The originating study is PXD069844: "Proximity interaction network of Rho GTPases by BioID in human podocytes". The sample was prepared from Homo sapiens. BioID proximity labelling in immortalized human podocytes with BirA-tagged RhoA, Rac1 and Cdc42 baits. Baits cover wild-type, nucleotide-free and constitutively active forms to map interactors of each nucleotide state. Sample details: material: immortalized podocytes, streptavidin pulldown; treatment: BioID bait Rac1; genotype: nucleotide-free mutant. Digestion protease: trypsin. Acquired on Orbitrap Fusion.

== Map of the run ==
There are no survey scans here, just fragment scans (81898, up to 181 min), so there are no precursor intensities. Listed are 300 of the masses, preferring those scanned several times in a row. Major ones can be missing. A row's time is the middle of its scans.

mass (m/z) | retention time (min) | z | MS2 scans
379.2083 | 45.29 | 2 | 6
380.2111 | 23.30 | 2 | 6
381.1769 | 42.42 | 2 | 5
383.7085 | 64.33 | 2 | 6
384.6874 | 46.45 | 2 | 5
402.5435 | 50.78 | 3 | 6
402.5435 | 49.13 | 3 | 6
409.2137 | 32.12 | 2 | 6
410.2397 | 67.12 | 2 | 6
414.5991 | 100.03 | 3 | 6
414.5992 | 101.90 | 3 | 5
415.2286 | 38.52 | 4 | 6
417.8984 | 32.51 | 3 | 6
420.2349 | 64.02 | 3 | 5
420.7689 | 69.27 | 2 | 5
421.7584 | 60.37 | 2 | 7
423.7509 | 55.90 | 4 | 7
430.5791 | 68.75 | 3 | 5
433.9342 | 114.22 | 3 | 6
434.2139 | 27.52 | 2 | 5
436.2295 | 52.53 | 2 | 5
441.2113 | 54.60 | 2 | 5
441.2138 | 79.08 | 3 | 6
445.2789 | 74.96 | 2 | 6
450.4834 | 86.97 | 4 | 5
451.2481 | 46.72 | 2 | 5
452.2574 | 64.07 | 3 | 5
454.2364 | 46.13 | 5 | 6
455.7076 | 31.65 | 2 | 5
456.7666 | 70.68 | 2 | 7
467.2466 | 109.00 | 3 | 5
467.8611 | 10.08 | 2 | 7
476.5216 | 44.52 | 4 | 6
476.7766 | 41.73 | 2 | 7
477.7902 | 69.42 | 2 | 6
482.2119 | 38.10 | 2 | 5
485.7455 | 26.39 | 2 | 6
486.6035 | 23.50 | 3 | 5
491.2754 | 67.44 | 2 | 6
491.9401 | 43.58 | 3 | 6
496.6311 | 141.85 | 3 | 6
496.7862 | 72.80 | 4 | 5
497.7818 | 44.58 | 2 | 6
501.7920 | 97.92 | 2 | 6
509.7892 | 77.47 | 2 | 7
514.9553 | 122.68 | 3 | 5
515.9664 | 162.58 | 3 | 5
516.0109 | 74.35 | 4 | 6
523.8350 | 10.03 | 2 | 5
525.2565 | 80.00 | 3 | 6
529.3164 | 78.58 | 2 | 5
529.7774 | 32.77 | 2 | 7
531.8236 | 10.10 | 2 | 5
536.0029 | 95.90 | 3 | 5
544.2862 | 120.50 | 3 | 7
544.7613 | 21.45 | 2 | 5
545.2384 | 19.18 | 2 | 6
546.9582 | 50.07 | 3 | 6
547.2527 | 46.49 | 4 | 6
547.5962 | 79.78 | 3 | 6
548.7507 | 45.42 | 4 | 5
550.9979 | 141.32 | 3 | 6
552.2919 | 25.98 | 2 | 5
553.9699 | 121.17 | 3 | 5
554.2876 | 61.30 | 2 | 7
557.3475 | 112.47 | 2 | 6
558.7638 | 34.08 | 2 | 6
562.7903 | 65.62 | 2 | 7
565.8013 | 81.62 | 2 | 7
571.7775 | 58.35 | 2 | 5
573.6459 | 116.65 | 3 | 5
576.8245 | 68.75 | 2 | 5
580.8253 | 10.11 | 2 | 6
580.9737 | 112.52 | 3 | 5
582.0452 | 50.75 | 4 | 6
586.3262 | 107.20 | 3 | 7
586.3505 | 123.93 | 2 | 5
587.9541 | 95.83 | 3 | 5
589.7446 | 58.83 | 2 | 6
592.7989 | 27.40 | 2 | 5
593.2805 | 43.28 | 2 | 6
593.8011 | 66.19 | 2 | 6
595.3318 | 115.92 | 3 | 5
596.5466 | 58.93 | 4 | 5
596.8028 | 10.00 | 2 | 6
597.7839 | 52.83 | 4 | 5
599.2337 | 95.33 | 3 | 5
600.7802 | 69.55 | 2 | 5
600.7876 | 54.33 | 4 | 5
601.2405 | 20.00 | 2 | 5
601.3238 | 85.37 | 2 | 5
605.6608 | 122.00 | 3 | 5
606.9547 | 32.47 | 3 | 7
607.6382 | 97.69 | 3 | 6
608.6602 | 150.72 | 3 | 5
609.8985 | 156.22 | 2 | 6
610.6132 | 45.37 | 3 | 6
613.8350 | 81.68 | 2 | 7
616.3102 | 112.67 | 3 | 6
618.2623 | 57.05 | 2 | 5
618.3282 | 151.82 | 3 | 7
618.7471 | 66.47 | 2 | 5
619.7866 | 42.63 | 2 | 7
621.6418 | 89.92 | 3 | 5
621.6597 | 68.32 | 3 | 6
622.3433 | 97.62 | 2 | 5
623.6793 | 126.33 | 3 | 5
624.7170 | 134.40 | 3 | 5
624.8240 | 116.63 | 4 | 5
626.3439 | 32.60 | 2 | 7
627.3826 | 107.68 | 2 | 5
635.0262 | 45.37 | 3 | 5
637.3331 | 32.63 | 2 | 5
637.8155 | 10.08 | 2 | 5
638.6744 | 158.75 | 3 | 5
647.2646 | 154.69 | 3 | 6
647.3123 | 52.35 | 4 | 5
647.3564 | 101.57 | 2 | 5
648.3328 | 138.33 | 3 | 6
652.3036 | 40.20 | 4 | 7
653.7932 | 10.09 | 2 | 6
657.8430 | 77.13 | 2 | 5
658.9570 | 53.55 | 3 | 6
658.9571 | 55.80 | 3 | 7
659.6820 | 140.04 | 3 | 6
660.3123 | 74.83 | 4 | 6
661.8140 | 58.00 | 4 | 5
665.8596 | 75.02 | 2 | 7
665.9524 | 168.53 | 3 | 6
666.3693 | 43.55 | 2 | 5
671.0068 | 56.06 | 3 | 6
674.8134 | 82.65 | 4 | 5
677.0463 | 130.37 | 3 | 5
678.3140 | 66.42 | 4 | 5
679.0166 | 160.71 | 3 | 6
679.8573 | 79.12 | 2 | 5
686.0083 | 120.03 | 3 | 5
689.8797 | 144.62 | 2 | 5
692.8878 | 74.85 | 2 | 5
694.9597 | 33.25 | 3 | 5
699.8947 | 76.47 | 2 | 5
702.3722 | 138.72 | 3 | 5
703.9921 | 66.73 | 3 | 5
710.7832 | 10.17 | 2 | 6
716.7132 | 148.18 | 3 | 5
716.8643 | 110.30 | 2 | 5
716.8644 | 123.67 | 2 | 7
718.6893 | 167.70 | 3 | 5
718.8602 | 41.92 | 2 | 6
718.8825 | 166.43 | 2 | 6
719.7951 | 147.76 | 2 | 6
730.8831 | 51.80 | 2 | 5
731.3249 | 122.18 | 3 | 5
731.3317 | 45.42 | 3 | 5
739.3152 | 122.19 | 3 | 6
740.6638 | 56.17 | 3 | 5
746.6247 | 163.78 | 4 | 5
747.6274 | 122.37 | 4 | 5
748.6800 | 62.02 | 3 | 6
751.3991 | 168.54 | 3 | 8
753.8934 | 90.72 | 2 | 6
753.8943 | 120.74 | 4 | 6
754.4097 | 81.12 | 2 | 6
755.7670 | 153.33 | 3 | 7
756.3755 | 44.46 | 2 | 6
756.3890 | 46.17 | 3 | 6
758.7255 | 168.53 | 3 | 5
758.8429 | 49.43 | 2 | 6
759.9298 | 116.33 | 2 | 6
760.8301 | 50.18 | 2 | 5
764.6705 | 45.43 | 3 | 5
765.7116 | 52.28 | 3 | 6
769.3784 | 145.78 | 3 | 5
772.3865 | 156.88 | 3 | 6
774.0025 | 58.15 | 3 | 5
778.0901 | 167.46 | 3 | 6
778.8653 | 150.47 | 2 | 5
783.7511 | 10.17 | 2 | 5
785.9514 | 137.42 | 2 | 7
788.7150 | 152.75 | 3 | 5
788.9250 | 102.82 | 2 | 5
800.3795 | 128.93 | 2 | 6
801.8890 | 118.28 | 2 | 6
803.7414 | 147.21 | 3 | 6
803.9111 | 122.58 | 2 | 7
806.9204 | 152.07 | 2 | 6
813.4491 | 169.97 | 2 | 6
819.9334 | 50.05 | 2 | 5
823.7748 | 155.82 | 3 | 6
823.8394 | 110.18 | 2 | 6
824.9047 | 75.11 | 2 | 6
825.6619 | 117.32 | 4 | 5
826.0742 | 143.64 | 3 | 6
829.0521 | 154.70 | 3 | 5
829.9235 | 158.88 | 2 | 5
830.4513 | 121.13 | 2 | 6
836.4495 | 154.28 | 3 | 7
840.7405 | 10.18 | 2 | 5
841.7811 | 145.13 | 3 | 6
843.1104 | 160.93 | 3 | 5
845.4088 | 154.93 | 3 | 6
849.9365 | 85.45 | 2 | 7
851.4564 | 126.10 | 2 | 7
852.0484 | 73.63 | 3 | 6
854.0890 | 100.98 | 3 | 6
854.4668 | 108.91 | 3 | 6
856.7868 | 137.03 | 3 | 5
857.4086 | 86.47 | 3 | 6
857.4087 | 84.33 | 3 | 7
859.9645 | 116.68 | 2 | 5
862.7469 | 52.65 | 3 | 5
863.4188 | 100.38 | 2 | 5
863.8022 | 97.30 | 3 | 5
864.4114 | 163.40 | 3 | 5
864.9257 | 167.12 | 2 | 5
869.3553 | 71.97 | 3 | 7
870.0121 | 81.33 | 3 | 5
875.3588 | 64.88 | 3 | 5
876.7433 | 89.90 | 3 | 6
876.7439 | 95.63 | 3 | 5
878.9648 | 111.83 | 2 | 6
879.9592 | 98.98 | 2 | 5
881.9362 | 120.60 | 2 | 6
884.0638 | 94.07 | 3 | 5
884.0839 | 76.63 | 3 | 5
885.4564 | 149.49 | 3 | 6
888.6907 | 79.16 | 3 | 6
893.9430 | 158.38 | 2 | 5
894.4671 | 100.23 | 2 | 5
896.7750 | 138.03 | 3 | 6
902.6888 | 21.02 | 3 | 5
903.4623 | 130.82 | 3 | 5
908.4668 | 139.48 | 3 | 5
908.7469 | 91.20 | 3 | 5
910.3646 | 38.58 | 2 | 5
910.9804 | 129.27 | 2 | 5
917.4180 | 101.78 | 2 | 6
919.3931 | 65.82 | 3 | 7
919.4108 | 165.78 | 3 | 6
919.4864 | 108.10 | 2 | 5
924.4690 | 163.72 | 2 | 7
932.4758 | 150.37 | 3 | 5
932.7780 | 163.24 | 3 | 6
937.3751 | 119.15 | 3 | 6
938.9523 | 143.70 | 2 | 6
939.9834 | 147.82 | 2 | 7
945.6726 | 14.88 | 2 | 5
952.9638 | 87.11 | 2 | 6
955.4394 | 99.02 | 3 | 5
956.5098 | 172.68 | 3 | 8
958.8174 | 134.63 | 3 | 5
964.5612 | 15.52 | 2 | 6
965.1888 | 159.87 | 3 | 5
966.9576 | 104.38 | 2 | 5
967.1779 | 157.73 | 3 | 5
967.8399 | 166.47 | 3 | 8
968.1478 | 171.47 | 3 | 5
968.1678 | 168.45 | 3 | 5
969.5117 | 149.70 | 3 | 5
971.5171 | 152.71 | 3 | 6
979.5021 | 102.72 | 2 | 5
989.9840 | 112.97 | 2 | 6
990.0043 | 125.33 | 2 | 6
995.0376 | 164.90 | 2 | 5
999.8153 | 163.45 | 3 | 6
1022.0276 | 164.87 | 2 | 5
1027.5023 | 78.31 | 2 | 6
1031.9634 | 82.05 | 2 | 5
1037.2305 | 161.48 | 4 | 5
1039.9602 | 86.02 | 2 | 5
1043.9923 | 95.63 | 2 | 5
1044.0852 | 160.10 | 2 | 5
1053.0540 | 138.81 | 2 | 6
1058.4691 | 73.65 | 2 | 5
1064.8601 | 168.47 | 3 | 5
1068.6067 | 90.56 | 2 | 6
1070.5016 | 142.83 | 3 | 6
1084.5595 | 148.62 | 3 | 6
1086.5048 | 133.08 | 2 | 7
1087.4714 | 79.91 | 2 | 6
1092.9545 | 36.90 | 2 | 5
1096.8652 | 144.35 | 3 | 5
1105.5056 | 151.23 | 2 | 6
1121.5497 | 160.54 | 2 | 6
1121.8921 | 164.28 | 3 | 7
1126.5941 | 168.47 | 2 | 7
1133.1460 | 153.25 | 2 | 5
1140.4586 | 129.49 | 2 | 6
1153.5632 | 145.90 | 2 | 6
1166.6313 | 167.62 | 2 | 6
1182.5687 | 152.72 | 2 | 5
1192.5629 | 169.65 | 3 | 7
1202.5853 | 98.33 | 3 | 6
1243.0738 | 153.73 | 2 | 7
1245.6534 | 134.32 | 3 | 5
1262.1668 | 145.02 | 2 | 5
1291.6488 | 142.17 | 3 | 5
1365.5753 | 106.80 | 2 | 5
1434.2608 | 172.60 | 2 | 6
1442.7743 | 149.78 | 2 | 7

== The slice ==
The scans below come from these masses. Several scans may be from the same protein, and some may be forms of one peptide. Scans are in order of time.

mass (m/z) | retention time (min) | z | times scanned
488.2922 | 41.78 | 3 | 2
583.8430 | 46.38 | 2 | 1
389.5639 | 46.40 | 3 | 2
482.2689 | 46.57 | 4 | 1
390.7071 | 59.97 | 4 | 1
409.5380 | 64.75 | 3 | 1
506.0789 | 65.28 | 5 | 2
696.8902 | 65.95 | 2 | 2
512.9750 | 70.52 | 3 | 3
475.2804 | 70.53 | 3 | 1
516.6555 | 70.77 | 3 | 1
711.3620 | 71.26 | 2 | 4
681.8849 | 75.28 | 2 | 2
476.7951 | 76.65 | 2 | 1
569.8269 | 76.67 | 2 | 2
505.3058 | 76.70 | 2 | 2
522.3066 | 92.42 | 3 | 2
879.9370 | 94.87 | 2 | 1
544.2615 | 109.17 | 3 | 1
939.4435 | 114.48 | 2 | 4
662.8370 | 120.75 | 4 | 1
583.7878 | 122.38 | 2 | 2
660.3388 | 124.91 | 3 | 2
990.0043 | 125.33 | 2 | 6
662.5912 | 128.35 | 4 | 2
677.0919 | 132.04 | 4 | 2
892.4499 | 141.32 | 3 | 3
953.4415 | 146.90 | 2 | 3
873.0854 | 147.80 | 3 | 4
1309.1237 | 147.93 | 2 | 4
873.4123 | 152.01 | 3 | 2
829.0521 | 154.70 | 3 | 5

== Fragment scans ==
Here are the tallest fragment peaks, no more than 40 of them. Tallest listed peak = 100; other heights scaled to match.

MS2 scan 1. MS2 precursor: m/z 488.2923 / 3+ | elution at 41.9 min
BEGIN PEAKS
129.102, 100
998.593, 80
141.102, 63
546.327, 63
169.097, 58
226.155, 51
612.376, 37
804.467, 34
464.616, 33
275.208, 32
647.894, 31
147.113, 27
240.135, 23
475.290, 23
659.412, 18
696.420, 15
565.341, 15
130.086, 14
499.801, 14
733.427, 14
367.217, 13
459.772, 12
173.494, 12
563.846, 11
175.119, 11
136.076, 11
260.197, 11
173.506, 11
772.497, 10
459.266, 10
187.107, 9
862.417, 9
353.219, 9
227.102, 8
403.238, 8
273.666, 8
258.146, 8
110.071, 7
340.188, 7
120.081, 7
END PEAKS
Interpreted peaks: 129.102 = y1-H2O | 998.593 = y9 | 141.102 = a2 | 546.327 = y5 | 169.097 = b2 | 226.155 = PK internal | 612.376 = y11²⁺ | 804.467 = b8 | 464.616 = y13³⁺ | 275.208 = y2 | 647.894 = y12²⁺ | 147.113 = y1 | 240.135 = b3 | 475.290 = y4 | 659.412 = y6 | 696.420 = y13²⁺ | 565.341 = PKPEL internal | 130.086 = y1-NH3 | 499.801 = y9²⁺ | 563.846 = y10²⁺ | 772.497 = y7 | 227.102 = PE internal | 273.666 = y5²⁺ | 258.146 = EK internal | 340.188 = PEL internal
Proposed sequence: APAPKPELIAAEKK (99%)

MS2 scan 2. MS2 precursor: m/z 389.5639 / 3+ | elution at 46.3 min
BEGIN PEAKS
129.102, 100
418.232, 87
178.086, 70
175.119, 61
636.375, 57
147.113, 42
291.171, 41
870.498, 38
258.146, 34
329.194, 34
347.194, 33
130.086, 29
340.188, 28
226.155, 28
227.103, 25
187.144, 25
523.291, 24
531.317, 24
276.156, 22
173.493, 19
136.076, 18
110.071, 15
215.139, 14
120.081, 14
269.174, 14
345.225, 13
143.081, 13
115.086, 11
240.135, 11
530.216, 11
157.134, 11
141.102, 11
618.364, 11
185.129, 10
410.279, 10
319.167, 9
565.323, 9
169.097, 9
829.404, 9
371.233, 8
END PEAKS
Interpreted peaks: 129.102 = y1-H2O | 418.232 = y4 | 636.375 = b6 | 147.113 = y1 | 870.498 = y8 | 258.146 = y2-H2O | 347.194 = y3 | 130.086 = y1-NH3 | 340.188 = PEL internal | 523.291 = b5 | 531.317 = y5 | 276.156 = y2 | 141.102 = a2 | 618.364 = b6-H2O | 169.097 = b2
Proposed sequence: APKPELIAAEK (99%)

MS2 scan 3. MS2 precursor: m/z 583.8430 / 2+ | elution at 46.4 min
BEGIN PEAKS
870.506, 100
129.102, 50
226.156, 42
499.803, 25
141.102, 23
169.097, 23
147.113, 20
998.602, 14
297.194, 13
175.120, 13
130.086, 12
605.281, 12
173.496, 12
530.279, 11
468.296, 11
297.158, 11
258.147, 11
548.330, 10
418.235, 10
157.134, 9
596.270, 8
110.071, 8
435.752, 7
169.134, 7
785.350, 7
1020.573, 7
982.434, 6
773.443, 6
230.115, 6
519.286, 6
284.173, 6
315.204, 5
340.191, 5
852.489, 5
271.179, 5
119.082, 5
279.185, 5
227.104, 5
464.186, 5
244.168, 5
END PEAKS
The same neutral mass as scan 2, at another charge and at about the same time. Recurring here: scan 2's b2, y1, y4 and y8.
Interpreted peaks: 870.506 = y8 | 129.102 = y1-H2O | 226.156 = PK internal | 499.803 = y9²⁺ | 141.102 = a2 | 169.097 = b2 | 147.113 = y1 | 998.602 = y9 | 297.194 = b3 | 130.086 = y1-NH3 | 258.147 = y2-H2O | 548.330 = y10²⁺ | 418.235 = y4 | 435.752 = y8²⁺ | 1020.573 = b10 | 773.443 = y7 | 340.191 = PEL internal | 852.489 = y8-H2O | 279.185 = b3-H2O | 227.104 = PE internal
Proposed sequence: APKPELIAAEK (99%)

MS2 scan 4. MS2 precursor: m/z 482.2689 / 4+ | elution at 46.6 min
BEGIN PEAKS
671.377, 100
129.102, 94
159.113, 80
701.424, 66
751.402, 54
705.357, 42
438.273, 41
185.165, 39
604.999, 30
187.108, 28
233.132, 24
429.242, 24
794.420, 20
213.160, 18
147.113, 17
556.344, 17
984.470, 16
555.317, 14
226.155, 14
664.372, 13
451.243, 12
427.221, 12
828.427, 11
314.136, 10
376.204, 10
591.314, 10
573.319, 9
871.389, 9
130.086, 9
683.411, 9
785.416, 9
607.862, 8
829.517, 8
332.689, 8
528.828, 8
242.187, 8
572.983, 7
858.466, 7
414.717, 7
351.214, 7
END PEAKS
Interpreted peaks: 129.102 = y1-H2O | 701.424 = y6 | 604.999 = y16³⁺ | 794.420 = y14²⁺ | 147.113 = y1 | 984.470 = b9 | 555.317 = PSELK internal | 427.221 = PSEL internal | 314.136 = PSE internal | 130.086 = y1-NH3 | 683.411 = y6-H2O | 785.416 = y14-H2O²⁺ | 607.862 = y11²⁺ | 829.517 = y7 | 528.828 = y9²⁺ | 858.466 = y15²⁺ | 351.214 = y6²⁺
Proposed sequence: LPKEEDSANLKPSELKK (99%)

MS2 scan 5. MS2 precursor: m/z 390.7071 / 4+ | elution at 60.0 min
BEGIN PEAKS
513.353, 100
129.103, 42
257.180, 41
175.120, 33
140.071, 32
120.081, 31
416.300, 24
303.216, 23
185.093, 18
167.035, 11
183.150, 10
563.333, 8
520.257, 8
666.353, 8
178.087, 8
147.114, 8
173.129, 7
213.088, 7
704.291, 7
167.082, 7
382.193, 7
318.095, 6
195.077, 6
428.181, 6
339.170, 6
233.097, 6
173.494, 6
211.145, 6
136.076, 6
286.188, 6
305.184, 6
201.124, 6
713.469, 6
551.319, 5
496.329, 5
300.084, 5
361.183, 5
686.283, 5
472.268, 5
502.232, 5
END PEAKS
Interpreted peaks: 513.353 = y4 | 257.180 = y4²⁺ | 175.120 = y1 | 120.081 = immonium F | 416.300 = y3 | 303.216 = y2 | 185.093 = a2 | 183.150 = LP-CO internal | 173.129 = SL-CO internal | 213.088 = b2 | 318.095 = DDS internal | 195.077 = b2-H2O | 211.145 = LP internal | 286.188 = y2-NH3 | 201.124 = SL internal | 713.469 = y6 | 496.329 = y4-NH3 | 300.084 = DDS-H2O internal | 472.268 = y8²⁺
Proposed sequence: ET[-18.0106]EFKDDSLPIKR (45%) or E[-18.0106]TEFKDDSLPIKR (35%) or ETE[-18.0106]FKDDSLPIKR (5%) or anything else (15%)
Same sequence; the site is what is uncertain.

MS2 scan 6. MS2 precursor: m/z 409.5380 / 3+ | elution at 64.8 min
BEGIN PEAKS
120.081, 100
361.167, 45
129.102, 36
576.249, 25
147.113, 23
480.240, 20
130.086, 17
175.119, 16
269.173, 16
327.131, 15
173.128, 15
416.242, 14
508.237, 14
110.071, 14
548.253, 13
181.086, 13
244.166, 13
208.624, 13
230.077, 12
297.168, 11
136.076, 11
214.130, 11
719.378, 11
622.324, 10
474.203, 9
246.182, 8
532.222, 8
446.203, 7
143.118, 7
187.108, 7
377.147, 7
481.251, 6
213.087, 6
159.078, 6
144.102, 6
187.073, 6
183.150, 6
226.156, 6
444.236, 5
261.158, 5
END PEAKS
Interpreted peaks: 120.081 = immonium F | 361.167 = b3 | 129.102 = y1-H2O | 147.113 = y1 | 480.240 = a4 | 130.086 = y1-NH3 | 327.131 = PDN internal | 508.237 = b4 | 181.086 = b3²⁺ | 230.077 = DN internal | 297.168 = b3-CH4SO | 214.130 = b2 | 719.378 = y6 | 622.324 = y5 | 474.203 = FPDN internal | 246.182 = y2 | 377.147 = DNF internal | 213.087 = PD internal | 444.236 = b4-CH4SO
Proposed sequence: RGM[+15.9949]FPDNFVK (99%)

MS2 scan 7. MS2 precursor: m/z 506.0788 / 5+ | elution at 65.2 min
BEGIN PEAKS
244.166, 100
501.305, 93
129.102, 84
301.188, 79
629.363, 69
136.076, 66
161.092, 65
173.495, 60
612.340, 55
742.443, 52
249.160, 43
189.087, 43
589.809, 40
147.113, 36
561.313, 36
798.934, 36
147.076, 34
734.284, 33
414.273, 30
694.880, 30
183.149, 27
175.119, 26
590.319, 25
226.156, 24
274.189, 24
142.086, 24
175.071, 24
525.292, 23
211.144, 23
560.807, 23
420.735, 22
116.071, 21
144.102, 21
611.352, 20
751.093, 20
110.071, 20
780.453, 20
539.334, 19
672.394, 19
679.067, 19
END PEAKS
Interpreted peaks: 244.166 = y2 | 501.305 = y5 | 129.102 = y1-H2O | 301.188 = y3 | 629.363 = y6 | 161.092 = a2 | 612.340 = y6-NH3 | 742.443 = y7 | 189.087 = b2 | 147.113 = y1 | 147.076 = SS-CO internal | 414.273 = y4 | 183.149 = PL-CO internal | 226.156 = y2-H2O | 175.071 = SS internal | 211.144 = PL internal | 611.352 = y6-H2O | 751.093 = y20³⁺ | 679.067 = y18³⁺
Proposed sequence: TSSSETEEKKPEKPLILQSLGPK (90%)

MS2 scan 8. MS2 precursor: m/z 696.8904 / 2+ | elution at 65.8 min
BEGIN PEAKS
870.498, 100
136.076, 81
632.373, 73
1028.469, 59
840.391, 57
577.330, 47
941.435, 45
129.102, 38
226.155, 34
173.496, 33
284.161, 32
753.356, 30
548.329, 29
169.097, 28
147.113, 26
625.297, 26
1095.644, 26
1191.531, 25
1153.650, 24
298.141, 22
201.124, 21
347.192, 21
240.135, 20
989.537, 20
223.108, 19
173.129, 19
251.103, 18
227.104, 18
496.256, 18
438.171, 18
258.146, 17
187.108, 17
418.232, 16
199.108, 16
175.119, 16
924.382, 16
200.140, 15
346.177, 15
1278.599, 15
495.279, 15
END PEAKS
Compared with scan 1, this peptide measures about 70.09 Da lighter. The peaks in common include that scan's b2, b3 and y1. Moved by the same mass, divided by the ion's charge: scan 1's y11²⁺ to 577.330 (y10²⁺ here).
Interpreted peaks: 870.498 = y8 | 577.330 = y10²⁺ | 129.102 = y1-H2O | 169.097 = b2 | 147.113 = y1 | 1153.650 = y10 | 347.192 = y3 | 240.135 = b3 | 258.146 = y2-H2O | 418.232 = y4
Proposed sequence: APAPK[+58.0055]PELIAAEK (65%) or anything else (35%)

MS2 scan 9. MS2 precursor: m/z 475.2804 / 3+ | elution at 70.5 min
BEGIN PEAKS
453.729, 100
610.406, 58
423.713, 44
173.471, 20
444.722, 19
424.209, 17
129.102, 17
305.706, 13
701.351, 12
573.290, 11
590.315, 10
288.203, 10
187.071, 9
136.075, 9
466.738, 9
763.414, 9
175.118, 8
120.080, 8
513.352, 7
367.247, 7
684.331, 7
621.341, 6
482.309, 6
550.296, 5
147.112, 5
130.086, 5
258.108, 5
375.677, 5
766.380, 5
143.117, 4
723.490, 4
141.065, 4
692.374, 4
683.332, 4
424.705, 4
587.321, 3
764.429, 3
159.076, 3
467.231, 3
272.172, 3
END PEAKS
Interpreted peaks: 610.406 = y5 | 129.102 = y1-H2O | 305.706 = y5²⁺ | 701.351 = b6 | 573.290 = b5 | 513.352 = y4 | 367.247 = PLR internal | 147.112 = y1 | 130.086 = y1-NH3 | 723.490 = y6 | 683.332 = b6-H2O
Proposed sequence: KLDSEQLPLRPK (90%)

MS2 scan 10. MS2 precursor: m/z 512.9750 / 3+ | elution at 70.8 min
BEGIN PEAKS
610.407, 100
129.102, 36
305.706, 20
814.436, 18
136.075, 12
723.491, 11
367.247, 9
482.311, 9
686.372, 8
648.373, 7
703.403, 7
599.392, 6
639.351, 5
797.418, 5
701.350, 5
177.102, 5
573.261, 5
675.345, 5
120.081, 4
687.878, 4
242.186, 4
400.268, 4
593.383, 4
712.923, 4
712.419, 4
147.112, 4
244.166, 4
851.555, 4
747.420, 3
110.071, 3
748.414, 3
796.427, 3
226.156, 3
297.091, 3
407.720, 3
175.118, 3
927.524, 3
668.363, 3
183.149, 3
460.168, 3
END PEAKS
Against scan 9, the neutral mass is about 113.08 Da heavier. Recurring here: that scan's y1, y5, y5²⁺ and y6. Shifted by that mass: scan 9's b5 to 686.372 (b6 here), b6 to 814.436 (b7 here).
Interpreted peaks: 610.407 = y5 | 129.102 = y1-H2O | 305.706 = y5²⁺ | 814.436 = b7 | 723.491 = y6 | 367.247 = PLR internal | 686.372 = b6 | 648.373 = y11²⁺ | 703.403 = y12-H2O²⁺ | 797.418 = b7-NH3 | 242.186 = b2 | 400.268 = y3 | 593.383 = y5-NH3 | 712.923 = y12²⁺+i | 712.419 = y12²⁺ | 147.112 = y1 | 244.166 = y2 | 851.555 = y7 | 796.427 = b7-H2O | 226.156 = y2-H2O | 407.720 = b7²⁺ | 927.524 = b8 | 668.363 = b6-H2O | 460.168 = DSEQ internal
Proposed sequence: LKLDSEQLPLRPK (99%)

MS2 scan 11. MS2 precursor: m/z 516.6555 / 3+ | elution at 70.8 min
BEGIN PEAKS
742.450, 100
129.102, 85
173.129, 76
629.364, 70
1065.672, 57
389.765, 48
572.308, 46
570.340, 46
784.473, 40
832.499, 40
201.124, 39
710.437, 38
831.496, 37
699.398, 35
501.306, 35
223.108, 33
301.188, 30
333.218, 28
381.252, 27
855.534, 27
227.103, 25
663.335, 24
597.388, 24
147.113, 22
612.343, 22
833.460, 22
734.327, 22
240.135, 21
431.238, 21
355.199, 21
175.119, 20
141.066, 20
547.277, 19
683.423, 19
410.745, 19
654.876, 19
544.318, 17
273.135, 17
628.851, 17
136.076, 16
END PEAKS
Against scan 7, this peptide measures about 978.41 Da lighter. Recurring here: that scan's y1, y3, y5, y6 and y7.
Interpreted peaks: 742.450 = y7 | 129.102 = y1-H2O | 629.364 = y6 | 1065.672 = y10 | 710.437 = y13²⁺ | 501.306 = y5 | 301.188 = y3 | 855.534 = y8 | 597.388 = y11²⁺ | 147.113 = y1 | 612.343 = y6-NH3 | 355.199 = b3
Proposed sequence: KPEKPLILQSLGPK (99%)

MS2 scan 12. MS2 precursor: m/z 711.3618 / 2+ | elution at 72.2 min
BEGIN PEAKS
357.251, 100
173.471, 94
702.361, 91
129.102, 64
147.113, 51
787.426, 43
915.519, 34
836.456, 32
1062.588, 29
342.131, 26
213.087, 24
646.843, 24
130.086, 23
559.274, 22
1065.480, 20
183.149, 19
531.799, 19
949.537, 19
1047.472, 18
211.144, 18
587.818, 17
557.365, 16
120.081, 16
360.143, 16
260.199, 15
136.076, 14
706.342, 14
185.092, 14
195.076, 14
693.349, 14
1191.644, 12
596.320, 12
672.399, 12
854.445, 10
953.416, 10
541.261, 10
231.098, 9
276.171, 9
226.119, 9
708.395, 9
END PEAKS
Interpreted peaks: 357.251 = y3 | 702.361 = p-H2O²⁺ | 129.102 = y1-H2O | 147.113 = y1 | 787.426 = y7 | 915.519 = y8 | 1062.588 = y9 | 342.131 = b3-H2O | 213.087 = b2-H2O | 646.843 = y11²⁺ | 130.086 = y1-NH3 | 1065.480 = b9 | 183.149 = LP-CO internal | 531.799 = y9²⁺ | 1047.472 = b9-H2O | 211.144 = LP internal | 557.365 = y5 | 120.081 = immonium F | 360.143 = b3 | 260.199 = y2 | 1191.644 = y10 | 596.320 = y10²⁺ | 672.399 = y6 | 231.098 = b2 | 276.171 = FK internal
Proposed sequence: ETEFKDDSLPIK (99%)

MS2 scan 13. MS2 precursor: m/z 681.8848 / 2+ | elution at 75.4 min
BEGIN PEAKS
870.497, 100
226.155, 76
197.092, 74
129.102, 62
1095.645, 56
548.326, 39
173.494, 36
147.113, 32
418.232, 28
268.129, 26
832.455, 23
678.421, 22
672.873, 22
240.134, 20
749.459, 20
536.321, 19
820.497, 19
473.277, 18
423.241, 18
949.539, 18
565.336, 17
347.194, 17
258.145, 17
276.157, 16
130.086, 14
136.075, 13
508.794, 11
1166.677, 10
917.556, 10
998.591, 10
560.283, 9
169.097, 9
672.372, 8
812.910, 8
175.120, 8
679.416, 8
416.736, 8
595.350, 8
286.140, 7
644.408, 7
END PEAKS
Compared with scan 3, this peptide measures about 196.08 Da heavier. The peaks in common include that scan's y1, y4, y8, y9 and y10²⁺.
Interpreted peaks: 870.497 = y8 | 226.155 = PK internal | 197.092 = b2 | 129.102 = y1-H2O | 1095.645 = y10 | 548.326 = y10²⁺ | 147.113 = y1 | 418.232 = y4 | 268.129 = b3 | 832.455 = b8 | 678.421 = PKPELI internal | 672.873 = p-H2O²⁺ | 240.134 = a3 | 473.277 = b9²⁺ | 565.336 = PKPEL internal | 347.194 = y3 | 258.145 = y2-H2O | 276.157 = y2 | 130.086 = y1-NH3 | 508.794 = b10²⁺ | 1166.677 = y11 | 998.591 = y9 | 169.097 = a2 | 416.736 = b8²⁺ | 595.350 = PELIAA internal | 644.408 = y6
Proposed sequence: [+27.9949]-APAPKPELIAAEK (75%) or anything else (25%)

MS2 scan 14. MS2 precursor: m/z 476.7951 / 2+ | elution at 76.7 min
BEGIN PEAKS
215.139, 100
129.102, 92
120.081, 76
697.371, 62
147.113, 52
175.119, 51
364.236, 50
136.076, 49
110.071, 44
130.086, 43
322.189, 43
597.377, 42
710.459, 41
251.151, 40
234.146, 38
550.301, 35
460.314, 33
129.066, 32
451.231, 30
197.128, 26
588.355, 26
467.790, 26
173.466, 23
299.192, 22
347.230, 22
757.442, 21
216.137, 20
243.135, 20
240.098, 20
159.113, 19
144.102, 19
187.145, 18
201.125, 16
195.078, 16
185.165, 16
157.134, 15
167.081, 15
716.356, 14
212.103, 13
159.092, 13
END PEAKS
Interpreted peaks: 215.139 = a2 | 129.102 = y1-H2O | 147.113 = y1 | 364.236 = IIH internal | 110.071 = immonium H | 130.086 = y1-NH3 | 597.377 = y5 | 710.459 = y6 | 234.146 = y2 | 460.314 = y4 | 588.355 = b5-H2O | 467.790 = p-H2O²⁺ | 299.192 = y5²⁺ | 347.230 = y3 | 216.137 = y2-H2O | 243.135 = b2
Proposed sequence: EIIHLISK (99%)

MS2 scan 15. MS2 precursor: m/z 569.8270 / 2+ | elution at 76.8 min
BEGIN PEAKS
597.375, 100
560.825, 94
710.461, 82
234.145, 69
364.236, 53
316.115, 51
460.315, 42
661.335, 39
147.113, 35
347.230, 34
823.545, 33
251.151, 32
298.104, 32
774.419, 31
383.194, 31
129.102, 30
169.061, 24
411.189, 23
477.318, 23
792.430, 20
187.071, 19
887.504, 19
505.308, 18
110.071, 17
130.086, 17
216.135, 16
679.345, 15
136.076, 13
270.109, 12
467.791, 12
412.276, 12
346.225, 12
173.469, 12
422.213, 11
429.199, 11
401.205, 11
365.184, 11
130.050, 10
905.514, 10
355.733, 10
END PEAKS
Compared with scan 14, the neutral mass is about 186.06 Da heavier. The peaks in common include that scan's y1, y2, y3, y4, y5 and y6. Shifted by that mass: scan 14's b2 to 429.199 (b4 here).
Interpreted peaks: 597.375 = y5 | 560.825 = p-H2O²⁺ | 710.461 = y6 | 234.145 = y2 | 364.236 = IIH internal | 316.115 = b3 | 460.315 = y4 | 661.335 = b6-H2O | 147.113 = y1 | 347.230 = y3 | 823.545 = y7 | 251.151 = IH internal | 298.104 = b3-H2O | 774.419 = b7-H2O | 129.102 = y1-H2O | 169.061 = b2-H2O | 411.189 = b4-H2O | 477.318 = IIHL internal | 792.430 = b7 | 187.071 = b2 | 887.504 = b8-H2O | 505.308 = y9²⁺ | 110.071 = immonium H | 130.086 = y1-NH3 | 216.135 = y2-H2O | 679.345 = b6 | 467.791 = y8-H2O²⁺ | 412.276 = y7²⁺ | 429.199 = b4 | 401.205 = a4 | 905.514 = b8 | 355.733 = y6²⁺
Proposed sequence: EGEIIHLISK (99%)

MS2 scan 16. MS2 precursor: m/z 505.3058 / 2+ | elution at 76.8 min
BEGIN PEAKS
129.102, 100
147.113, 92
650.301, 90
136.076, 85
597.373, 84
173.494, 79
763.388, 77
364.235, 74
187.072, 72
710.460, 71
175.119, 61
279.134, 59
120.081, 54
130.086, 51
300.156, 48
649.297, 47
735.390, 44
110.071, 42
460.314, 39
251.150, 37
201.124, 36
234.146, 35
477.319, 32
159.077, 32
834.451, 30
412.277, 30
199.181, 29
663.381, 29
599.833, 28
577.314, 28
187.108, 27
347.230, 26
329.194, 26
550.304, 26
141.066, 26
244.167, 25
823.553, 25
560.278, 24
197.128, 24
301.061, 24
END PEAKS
Relative to scan 14, the neutral mass is about 57.02 Da heavier. Shared peaks include scan 14's y1, y2, y3, y4, y5 and y6. Moved by the same mass: that scan's b2 to 300.156 (b3 here).
Interpreted peaks: 129.102 = y1-H2O | 147.113 = y1 | 597.373 = y5 | 364.235 = IIH internal | 187.072 = b2 | 710.460 = y6 | 130.086 = y1-NH3 | 300.156 = b3 | 110.071 = immonium H | 460.314 = y4 | 234.146 = y2 | 477.319 = IIHL internal | 159.077 = a2 | 412.277 = y7²⁺ | 663.381 = b6 | 347.230 = y3 | 550.304 = b5 | 823.553 = y7
Proposed sequence: GEIIHLISK (99%)

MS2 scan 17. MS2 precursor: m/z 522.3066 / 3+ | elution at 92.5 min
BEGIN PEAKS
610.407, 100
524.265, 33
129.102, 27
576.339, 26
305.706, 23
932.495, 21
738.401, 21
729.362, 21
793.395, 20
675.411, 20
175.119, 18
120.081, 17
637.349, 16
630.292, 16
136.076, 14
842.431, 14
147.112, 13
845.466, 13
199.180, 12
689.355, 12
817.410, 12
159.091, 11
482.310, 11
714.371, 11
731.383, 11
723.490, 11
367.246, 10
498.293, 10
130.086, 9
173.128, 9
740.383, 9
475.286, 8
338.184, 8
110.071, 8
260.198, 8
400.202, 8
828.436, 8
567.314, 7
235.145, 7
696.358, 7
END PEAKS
Interpreted peaks: 610.407 = y5 | 129.102 = y1-H2O | 305.706 = y5²⁺ | 842.431 = b7 | 147.112 = y1 | 714.371 = b6 | 723.490 = y6 | 367.246 = PLR internal | 498.293 = b4 | 130.086 = y1-NH3 | 567.314 = b5-H2O | 696.358 = b6-H2O
Proposed sequence: [+27.9949]-LKLDSEQLPLRPK (35%) or anything else (65%)

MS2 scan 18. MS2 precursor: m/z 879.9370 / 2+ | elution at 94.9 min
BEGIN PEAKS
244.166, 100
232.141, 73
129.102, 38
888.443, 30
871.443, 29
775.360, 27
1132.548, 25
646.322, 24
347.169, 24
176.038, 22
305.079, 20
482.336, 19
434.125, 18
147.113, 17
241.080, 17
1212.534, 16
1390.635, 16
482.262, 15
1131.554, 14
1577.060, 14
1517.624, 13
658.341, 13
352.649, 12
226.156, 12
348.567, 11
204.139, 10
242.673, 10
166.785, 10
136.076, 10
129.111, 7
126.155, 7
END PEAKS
Interpreted peaks: 232.141 = y2 | 888.443 = y8 | 871.443 = b7 | 775.360 = y7 | 646.322 = y6 | 347.169 = y3 | 482.262 = b4-NH3 | 1131.554 = y10
Proposed sequence: KLQEEGWLEGELN[+0.9840]GR (90%)

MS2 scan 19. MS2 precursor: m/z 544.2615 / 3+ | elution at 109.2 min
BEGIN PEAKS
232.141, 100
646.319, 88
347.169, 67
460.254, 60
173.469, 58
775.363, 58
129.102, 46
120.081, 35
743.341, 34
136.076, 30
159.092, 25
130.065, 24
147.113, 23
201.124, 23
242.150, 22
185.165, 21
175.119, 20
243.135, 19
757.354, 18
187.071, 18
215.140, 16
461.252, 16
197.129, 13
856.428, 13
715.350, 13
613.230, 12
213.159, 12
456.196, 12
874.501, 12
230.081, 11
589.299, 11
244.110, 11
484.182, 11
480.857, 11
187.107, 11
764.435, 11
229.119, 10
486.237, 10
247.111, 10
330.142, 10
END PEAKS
Relative to scan 18, this peptide measures about 128.10 Da lighter. Shared peaks include that scan's y2, y3, y6 and y7. Shifted by that mass: scan 18's b7 to 743.341 (b6 here).
Interpreted peaks: 232.141 = y2 | 646.319 = y6 | 347.169 = y3 | 460.254 = y4 | 775.363 = y7 | 743.341 = b6 | 159.092 = immonium W | 201.124 = LN[+0.9840]-CO internal | 242.150 = b2 | 175.119 = y1 | 243.135 = LE internal | 757.354 = y7-H2O | 187.071 = EG internal | 215.140 = LE-CO internal | 856.428 = b7 | 715.350 = a6 | 589.299 = y5 | 244.110 = GW internal | 229.119 = LN[+0.9840] internal | 486.237 = EGWL internal | 330.142 = y3-NH3
Proposed sequence: LQEEGWLEGELN[+0.9840]GR (99%)

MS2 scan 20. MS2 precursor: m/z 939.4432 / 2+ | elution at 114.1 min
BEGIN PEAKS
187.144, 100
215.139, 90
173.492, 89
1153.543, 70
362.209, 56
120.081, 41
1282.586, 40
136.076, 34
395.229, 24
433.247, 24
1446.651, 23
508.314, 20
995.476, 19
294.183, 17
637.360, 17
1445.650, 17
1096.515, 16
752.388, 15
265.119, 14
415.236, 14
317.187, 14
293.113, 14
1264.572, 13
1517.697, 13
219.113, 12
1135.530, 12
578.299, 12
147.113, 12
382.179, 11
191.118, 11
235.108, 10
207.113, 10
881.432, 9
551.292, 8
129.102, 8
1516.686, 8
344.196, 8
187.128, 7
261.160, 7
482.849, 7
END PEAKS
Interpreted peaks: 187.144 = a2 | 215.139 = b2 | 1153.543 = y10 | 362.209 = b3 | 120.081 = immonium F | 1282.586 = y11 | 136.076 = immonium Y | 395.229 = y3 | 433.247 = b4 | 1446.651 = y12+i | 508.314 = y4 | 995.476 = y8 | 294.183 = y2 | 637.360 = y5 | 1445.650 = y12 | 1096.515 = y9 | 752.388 = y6 | 265.119 = YE-CO internal | 415.236 = b4-H2O | 293.113 = YE internal | 1264.572 = y11-H2O | 1517.697 = y13+i | 219.113 = FA internal | 1135.530 = y10-H2O | 578.299 = b5-H2O | 147.113 = y1 | 382.179 = FAY internal | 191.118 = FA-CO internal | 235.108 = AY internal | 207.113 = AY-CO internal | 881.432 = y7 | 129.102 = y1-H2O | 1516.686 = y13 | 344.196 = b3-H2O | 261.160 = LF internal
Proposed sequence: TLFAYEGTNEDELTFK (99%)

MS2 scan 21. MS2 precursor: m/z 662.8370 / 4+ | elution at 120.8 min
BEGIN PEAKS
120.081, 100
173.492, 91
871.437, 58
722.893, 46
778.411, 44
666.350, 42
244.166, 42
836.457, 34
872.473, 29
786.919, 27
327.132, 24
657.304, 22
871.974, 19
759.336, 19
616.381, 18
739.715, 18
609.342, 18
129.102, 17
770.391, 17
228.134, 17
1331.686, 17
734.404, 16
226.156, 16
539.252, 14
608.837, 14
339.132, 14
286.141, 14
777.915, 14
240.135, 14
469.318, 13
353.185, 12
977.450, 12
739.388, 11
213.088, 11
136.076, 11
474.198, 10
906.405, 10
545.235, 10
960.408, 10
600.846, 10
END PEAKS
Interpreted peaks: 120.081 = immonium F | 722.893 = y12²⁺ | 778.411 = y13-NH3²⁺ | 666.350 = y11²⁺ | 244.166 = y2 | 836.457 = y14²⁺ | 872.473 = y15²⁺+i | 786.919 = y13²⁺ | 327.132 = PDN internal | 871.974 = y15²⁺ | 759.336 = b7 | 616.381 = y5 | 609.342 = y10²⁺+i | 129.102 = y1-H2O | 228.134 = VQ internal | 1331.686 = y11 | 226.156 = y2-H2O | 608.837 = y10²⁺ | 286.141 = b3 | 777.915 = y13-H2O²⁺ | 469.318 = y4 | 977.450 = b9 | 739.388 = y19³⁺ | 213.088 = PD internal | 474.198 = FPDN internal | 906.405 = b8 | 545.235 = PDNFA internal | 960.408 = b9-NH3
Proposed sequence: EGVFPDNFAVQIN[+0.9840]ELDKDFPKPK (98%)

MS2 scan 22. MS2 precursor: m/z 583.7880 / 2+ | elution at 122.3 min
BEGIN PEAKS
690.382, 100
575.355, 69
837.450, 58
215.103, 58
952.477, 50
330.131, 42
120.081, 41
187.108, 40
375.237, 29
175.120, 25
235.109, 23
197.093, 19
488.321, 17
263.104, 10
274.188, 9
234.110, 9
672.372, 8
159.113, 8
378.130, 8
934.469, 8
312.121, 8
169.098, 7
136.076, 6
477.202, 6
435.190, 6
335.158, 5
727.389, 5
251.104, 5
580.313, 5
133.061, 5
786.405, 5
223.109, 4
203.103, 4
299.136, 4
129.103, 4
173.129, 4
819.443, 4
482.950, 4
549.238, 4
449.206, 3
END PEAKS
Interpreted peaks: 690.382 = y6 | 575.355 = y5 | 837.450 = y7 | 215.103 = b2 | 952.477 = y8 | 330.131 = b3 | 120.081 = immonium F | 187.108 = a2 | 375.237 = y3 | 175.120 = y1 | 235.109 = DF-CO internal | 197.093 = b2-H2O | 488.321 = y4 | 263.104 = DF internal | 274.188 = y2 | 672.372 = y6-H2O | 378.130 = DFD internal | 934.469 = y8-H2O | 312.121 = b3-H2O | 477.202 = b4 | 819.443 = y7-H2O | 449.206 = a4
Proposed sequence: [+27.9949]-SVDFDSLTVR (55%) or S[+27.9949]VDFDSLTVR (30%) or anything else (15%)
Same sequence; the site is what is uncertain.

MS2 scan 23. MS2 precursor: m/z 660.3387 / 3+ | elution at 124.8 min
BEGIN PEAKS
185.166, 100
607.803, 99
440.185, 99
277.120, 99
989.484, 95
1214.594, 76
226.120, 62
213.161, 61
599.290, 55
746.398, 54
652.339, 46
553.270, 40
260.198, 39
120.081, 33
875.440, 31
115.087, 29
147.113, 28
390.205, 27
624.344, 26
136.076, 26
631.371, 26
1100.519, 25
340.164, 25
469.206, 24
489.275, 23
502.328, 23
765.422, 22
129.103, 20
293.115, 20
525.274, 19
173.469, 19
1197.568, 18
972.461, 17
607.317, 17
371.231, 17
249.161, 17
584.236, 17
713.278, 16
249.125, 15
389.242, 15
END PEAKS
Interpreted peaks: 185.166 = a2 | 607.803 = y10²⁺ | 440.185 = FEY internal | 277.120 = FE internal | 989.484 = y8 | 1214.594 = y10 | 226.120 = PQ internal | 213.161 = b2 | 599.290 = y10-NH3²⁺ | 746.398 = y6 | 652.339 = b5 | 553.270 = LFEY internal | 260.198 = y2 | 120.081 = immonium F | 875.440 = y7 | 147.113 = y1 | 390.205 = LFE internal | 624.344 = a5 | 136.076 = immonium Y | 631.371 = y5 | 1100.519 = y9-NH3 | 340.164 = PQN internal | 469.206 = PQNE internal | 489.275 = b4 | 502.328 = y4 | 765.422 = b6 | 129.103 = y1-H2O | 293.115 = EY internal | 1197.568 = y10-NH3 | 972.461 = y8-NH3 | 371.231 = y3-H2O | 584.236 = PQNED internal | 713.278 = PQNEDE internal | 249.125 = FE-CO internal | 389.242 = y3
Proposed sequence: VLFEYIPQNEDELELK (99%)

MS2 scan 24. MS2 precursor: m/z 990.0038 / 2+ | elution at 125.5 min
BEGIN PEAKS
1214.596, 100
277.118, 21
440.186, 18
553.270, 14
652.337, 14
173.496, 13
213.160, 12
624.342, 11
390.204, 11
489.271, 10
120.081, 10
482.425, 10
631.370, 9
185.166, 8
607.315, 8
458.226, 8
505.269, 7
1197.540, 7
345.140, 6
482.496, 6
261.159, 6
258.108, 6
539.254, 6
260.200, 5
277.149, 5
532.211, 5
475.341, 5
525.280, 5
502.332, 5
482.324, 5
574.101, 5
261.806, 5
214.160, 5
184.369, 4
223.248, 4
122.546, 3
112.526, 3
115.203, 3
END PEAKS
Same neutral mass as scan 23, in a different charge state. Shared peaks include scan 23's b2, b4, b5, y2, y4, y5 and y10.
Interpreted peaks: 1214.596 = y10 | 277.118 = FE internal | 440.186 = FEY internal | 553.270 = LFEY internal | 652.337 = b5 | 213.160 = b2 | 624.342 = a5 | 390.204 = LFE internal | 489.271 = b4 | 120.081 = immonium F | 631.370 = y5 | 185.166 = a2 | 1197.540 = y10-NH3 | 261.159 = LF internal | 260.200 = y2 | 502.332 = y4
Proposed sequence: VLFEYIPQNEDELELK (90%)

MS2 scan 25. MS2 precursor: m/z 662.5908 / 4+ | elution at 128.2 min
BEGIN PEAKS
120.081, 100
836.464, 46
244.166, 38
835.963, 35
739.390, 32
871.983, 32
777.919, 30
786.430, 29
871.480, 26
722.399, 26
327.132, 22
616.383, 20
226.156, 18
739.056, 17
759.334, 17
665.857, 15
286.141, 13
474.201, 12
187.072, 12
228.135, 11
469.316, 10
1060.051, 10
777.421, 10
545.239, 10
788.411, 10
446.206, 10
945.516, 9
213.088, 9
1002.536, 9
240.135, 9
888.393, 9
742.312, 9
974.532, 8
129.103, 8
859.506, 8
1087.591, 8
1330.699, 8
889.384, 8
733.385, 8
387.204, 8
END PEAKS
Compared with scan 21, this peptide measures about 0.98 Da lighter. Recurring here: scan 21's b3, b7, y2, y4 and y5. Shifted by that mass, divided by the ion's charge: scan 21's y11 to 1330.699, y11²⁺ to 665.857, y12²⁺ to 722.399, y13²⁺ to 786.430, y14²⁺ to 835.963.
Interpreted peaks: 120.081 = immonium F | 836.464 = y14²⁺+i | 244.166 = y2 | 835.963 = y14²⁺ | 739.390 = y19³⁺+i | 871.983 = y15²⁺+i | 777.919 = y13-NH3²⁺ | 786.430 = y13²⁺ | 871.480 = y15²⁺ | 722.399 = y12²⁺ | 327.132 = PDN internal | 616.383 = y5 | 226.156 = y2-H2O | 739.056 = y19³⁺ | 759.334 = b7 | 665.857 = y11²⁺ | 286.141 = b3 | 474.201 = FPDN internal | 187.072 = b2 | 228.135 = VQ internal | 469.316 = y4 | 777.421 = y13-H2O²⁺ | 545.239 = PDNFA internal | 213.088 = PD internal | 888.393 = b8-H2O | 742.312 = b7-NH3 | 974.532 = y8 | 129.103 = y1-H2O | 859.506 = y7 | 1330.699 = y11 | 889.384 = b8-NH3
Proposed sequence: EGVFPDNFAVQINELDKDFPKPK (99%)

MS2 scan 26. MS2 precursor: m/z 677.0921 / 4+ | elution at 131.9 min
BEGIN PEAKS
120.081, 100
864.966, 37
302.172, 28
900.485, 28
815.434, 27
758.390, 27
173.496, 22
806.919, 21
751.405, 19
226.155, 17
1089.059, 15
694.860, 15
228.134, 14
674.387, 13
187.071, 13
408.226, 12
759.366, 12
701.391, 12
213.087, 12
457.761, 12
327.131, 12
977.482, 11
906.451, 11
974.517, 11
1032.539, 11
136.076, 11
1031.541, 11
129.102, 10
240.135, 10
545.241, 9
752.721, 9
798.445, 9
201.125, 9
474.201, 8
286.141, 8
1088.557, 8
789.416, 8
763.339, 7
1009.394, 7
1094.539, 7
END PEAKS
Interpreted peaks: 120.081 = immonium F | 864.966 = y14²⁺ | 900.485 = y15²⁺ | 815.434 = y13²⁺ | 758.390 = y19³⁺ | 806.919 = y13-NH3²⁺ | 751.405 = y12²⁺ | 226.155 = y2-H2O | 1089.059 = y18²⁺+i | 694.860 = y11²⁺ | 228.134 = VQ internal | 674.387 = y5 | 187.071 = b2 | 213.087 = PD internal | 327.131 = PDN internal | 1032.539 = y8 | 129.102 = y1-H2O | 545.241 = PDNFA internal | 474.201 = FPDN internal | 286.141 = b3 | 1088.557 = y18²⁺ | 789.416 = y6
Proposed sequence: EGVFPDNFAVQINELDKDFPK[+58.0055]PK (50%) or EGVFPDNFAVQINELDKDFPKPK[+58.0055] (15%) or anything else (35%)
Same sequence; the site is what is uncertain.

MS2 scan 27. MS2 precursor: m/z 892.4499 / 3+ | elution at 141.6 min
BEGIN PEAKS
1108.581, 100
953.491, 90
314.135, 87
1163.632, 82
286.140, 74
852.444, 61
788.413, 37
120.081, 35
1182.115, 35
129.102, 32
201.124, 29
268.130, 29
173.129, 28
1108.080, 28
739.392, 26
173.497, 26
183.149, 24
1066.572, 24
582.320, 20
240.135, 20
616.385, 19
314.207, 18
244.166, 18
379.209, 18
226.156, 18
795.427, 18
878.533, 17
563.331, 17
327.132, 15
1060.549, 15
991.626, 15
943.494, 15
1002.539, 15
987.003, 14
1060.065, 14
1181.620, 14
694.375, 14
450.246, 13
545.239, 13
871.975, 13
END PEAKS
Interpreted peaks: no ion series assigned
Proposed sequence: unidentified

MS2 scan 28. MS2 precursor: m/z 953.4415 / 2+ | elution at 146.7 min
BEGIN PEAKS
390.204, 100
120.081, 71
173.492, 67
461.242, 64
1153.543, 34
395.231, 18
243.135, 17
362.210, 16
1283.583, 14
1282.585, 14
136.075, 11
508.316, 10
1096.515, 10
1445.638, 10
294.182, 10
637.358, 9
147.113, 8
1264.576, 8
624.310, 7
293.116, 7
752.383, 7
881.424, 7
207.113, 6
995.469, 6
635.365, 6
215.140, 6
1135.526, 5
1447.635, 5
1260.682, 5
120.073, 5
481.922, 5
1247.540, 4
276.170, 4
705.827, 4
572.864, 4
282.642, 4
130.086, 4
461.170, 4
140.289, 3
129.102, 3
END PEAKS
Against scan 20, this peptide measures about 28.00 Da heavier. The peaks in common include scan 20's y5, y6, y7, y8, y9, y10, y11 and y12. Moved by the same mass: that scan's b2 to 243.135, b3 to 390.204, b4 to 461.242.
Interpreted peaks: 390.204 = b3 | 120.081 = immonium F | 461.242 = b4 | 1153.543 = y10 | 395.231 = y3 | 243.135 = b2 | 362.210 = a3 | 1283.583 = y11+i | 1282.585 = y11 | 136.075 = immonium Y | 508.316 = y4 | 1096.515 = y9 | 1445.638 = y12 | 294.182 = y2 | 637.358 = y5 | 147.113 = y1 | 1264.576 = y11-H2O | 624.310 = b5 | 293.116 = YE internal | 752.383 = y6 | 881.424 = y7 | 995.469 = y8 | 215.140 = a2 | 1135.526 = y10-H2O | 276.170 = y2-H2O | 130.086 = y1-NH3 | 129.102 = y1-H2O
Proposed sequence: [+27.9949]-TLFAYEGTNEDELTFK (85%) or anything else (15%)

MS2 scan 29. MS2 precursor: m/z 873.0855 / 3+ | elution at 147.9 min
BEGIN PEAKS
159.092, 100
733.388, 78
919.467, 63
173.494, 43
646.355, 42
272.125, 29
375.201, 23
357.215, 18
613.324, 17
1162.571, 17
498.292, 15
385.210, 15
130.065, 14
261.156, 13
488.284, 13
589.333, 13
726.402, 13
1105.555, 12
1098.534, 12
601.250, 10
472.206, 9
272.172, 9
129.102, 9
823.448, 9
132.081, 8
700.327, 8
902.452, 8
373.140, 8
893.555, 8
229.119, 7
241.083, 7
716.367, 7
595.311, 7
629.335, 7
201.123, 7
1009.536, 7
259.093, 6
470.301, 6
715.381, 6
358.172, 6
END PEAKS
Interpreted peaks: 159.092 = immonium W | 733.388 = y7 | 919.467 = y8 | 646.355 = y6 | 272.125 = b3 | 375.201 = y3 | 357.215 = a4 | 613.324 = b6 | 1162.571 = y10 | 498.292 = b5 | 385.210 = b4 | 261.156 = y2 | 488.284 = y4 | 589.333 = y5 | 726.402 = b7 | 1105.555 = y9 | 1098.534 = b10 | 472.206 = DINE internal | 129.102 = a2 | 373.140 = NEE internal | 229.119 = DI internal | 241.083 = EE-H2O internal | 716.367 = y7-NH3 | 595.311 = b6-H2O | 201.123 = DI-CO internal | 259.093 = EE internal | 470.301 = a5 | 715.381 = y7-H2O | 358.172 = y3-NH3
Proposed sequence: VGDIIDINEEVEEGWWSGTLNNK (99%)

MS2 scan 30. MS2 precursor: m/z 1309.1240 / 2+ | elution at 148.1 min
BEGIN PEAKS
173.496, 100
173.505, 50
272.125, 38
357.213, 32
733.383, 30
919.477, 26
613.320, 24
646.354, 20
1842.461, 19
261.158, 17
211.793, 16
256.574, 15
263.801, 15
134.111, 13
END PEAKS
Same neutral mass as scan 29, in a different charge state and at about the same time. Shared peaks include that scan's b3, b6, y2, y6, y7 and y8.
Interpreted peaks: 272.125 = b3 | 733.383 = y7 | 919.477 = y8 | 613.320 = b6 | 646.354 = y6 | 261.158 = y2
Proposed sequence: VGDIIDINEEVEEGWWSGTLNNK (90%)

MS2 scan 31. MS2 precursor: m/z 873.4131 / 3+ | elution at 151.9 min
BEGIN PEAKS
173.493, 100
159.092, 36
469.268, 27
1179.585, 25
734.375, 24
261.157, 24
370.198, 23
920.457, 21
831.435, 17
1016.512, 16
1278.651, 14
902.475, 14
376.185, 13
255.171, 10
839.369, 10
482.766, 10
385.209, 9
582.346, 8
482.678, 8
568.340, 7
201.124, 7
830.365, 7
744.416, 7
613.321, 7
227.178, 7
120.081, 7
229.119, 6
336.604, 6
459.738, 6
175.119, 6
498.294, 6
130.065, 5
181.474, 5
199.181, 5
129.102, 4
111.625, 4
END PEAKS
Compared with scan 29, this peptide measures about 0.98 Da heavier. Recurring here: scan 29's b4, b5, b6 and y2. Shifted by that mass: scan 29's y3 to 376.185, y7 to 734.375, y8 to 920.457.
Interpreted peaks: 159.092 = immonium W | 1179.585 = b11-H2O | 734.375 = y7 | 261.157 = y2 | 920.457 = y8 | 376.185 = y3 | 385.209 = b4 | 613.321 = b6 | 498.294 = b5 | 129.102 = a2
Proposed sequence: VGDIIDINEEVEEGWWSGTLN[+0.9840]NK (85%) or anything else (15%)

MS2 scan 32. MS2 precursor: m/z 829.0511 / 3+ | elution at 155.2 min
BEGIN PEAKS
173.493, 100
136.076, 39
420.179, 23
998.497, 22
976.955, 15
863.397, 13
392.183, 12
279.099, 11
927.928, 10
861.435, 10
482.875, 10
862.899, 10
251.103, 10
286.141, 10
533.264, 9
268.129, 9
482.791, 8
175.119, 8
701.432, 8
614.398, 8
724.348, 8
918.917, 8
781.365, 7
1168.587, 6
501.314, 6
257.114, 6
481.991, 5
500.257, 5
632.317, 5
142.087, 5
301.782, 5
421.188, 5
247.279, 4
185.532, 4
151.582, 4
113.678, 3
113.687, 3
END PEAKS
Interpreted peaks: 136.076 = immonium Y | 420.179 = b3 | 998.497 = y8 | 976.955 = y16²⁺ | 863.397 = y14²⁺+i | 392.183 = a3 | 279.099 = DY internal | 861.435 = y7 | 862.899 = y14²⁺ | 251.103 = DY-CO internal | 286.141 = DAV internal | 533.264 = b4 | 175.119 = y1 | 918.917 = y15-NH3²⁺ | 781.365 = y13²⁺ | 1168.587 = y10 | 257.114 = b2 | 142.087 = b1
Proposed sequence: [+42.0106]-VDYIVEYDYDAVHDDELTIR (99%)

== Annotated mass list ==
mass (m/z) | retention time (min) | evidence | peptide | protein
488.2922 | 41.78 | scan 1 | APAPKPELIAAEKK | CD2AP
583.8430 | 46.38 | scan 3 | APKPELIAAEK | CD2AP
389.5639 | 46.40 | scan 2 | APKPELIAAEK | CD2AP
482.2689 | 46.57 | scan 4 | LPKEEDSANLKPSELKK | CD2AP
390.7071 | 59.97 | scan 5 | ET[-18.0106]EFKDDSLPIKR (site uncertain) | CD2AP
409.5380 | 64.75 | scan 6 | RGM[+15.9949]FPDNFVK | CD2AP
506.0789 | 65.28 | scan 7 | TSSSETEEKKPEKPLILQSLGPK | CD2AP
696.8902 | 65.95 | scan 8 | APAPK[+58.0055]PELIAAEK (uncertain) | CD2AP, if the peptide is right
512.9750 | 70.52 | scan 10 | LKLDSEQLPLRPK | CD2AP
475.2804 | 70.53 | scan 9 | KLDSEQLPLRPK | CD2AP
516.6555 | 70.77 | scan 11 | KPEKPLILQSLGPK | CD2AP
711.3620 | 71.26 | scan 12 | ETEFKDDSLPIK | CD2AP
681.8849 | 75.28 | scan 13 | [+27.9949]-APAPKPELIAAEK (uncertain) | CD2AP, if the peptide is right
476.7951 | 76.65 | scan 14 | EIIHLISK | CD2AP
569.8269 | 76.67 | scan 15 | EGEIIHLISK | CD2AP
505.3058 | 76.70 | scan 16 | GEIIHLISK | CD2AP
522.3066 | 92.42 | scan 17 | [+27.9949]-LKLDSEQLPLRPK (only a guess) | CD2AP, if the peptide is right
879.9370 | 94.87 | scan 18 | KLQEEGWLEGELN[+0.9840]GR | CD2AP
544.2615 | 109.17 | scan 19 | LQEEGWLEGELN[+0.9840]GR | CD2AP
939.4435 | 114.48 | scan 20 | TLFAYEGTNEDELTFK | CD2AP
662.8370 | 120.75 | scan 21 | EGVFPDNFAVQIN[+0.9840]ELDKDFPKPK | CD2AP
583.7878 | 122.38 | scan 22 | [+27.9949]-SVDFDSLTVR (site uncertain) | CD2AP
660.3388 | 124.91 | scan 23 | VLFEYIPQNEDELELK | CD2AP
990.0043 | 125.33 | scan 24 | VLFEYIPQNEDELELK | CD2AP
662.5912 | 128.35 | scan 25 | EGVFPDNFAVQINELDKDFPKPK | CD2AP
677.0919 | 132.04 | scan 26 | EGVFPDNFAVQINELDKDFPK[+58.0055]PK (only a guess) | CD2AP, if the peptide is right
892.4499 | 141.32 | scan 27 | unlabelled | -
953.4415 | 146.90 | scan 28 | [+27.9949]-TLFAYEGTNEDELTFK | CD2AP
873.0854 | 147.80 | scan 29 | VGDIIDINEEVEEGWWSGTLNNK | CD2AP
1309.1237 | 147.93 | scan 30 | VGDIIDINEEVEEGWWSGTLNNK | CD2AP
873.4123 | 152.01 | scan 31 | VGDIIDINEEVEEGWWSGTLN[+0.9840]NK | CD2AP
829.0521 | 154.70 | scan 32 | [+42.0106]-VDYIVEYDYDAVHDDELTIR | CD2AP

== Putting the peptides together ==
- Scans 1, 2, 3, 4, 5, 6, 7, 9, 10, 11, 12, 14, 15, 16, 18, 19, 20, 21, 22, 23, 24, 25, 28, 29, 30, 31 and 32: 21 peptides of CD2-associated protein (CD2AP, Q9Y5K6). These scans cover residues 2-21, 31-55, 60-72, 115-153, 231-253, 276-301, 317-339, 347-360, 445-467 and 521-537 of its 639 residues. Scans 8, 13, 17 and 26 may belong here too.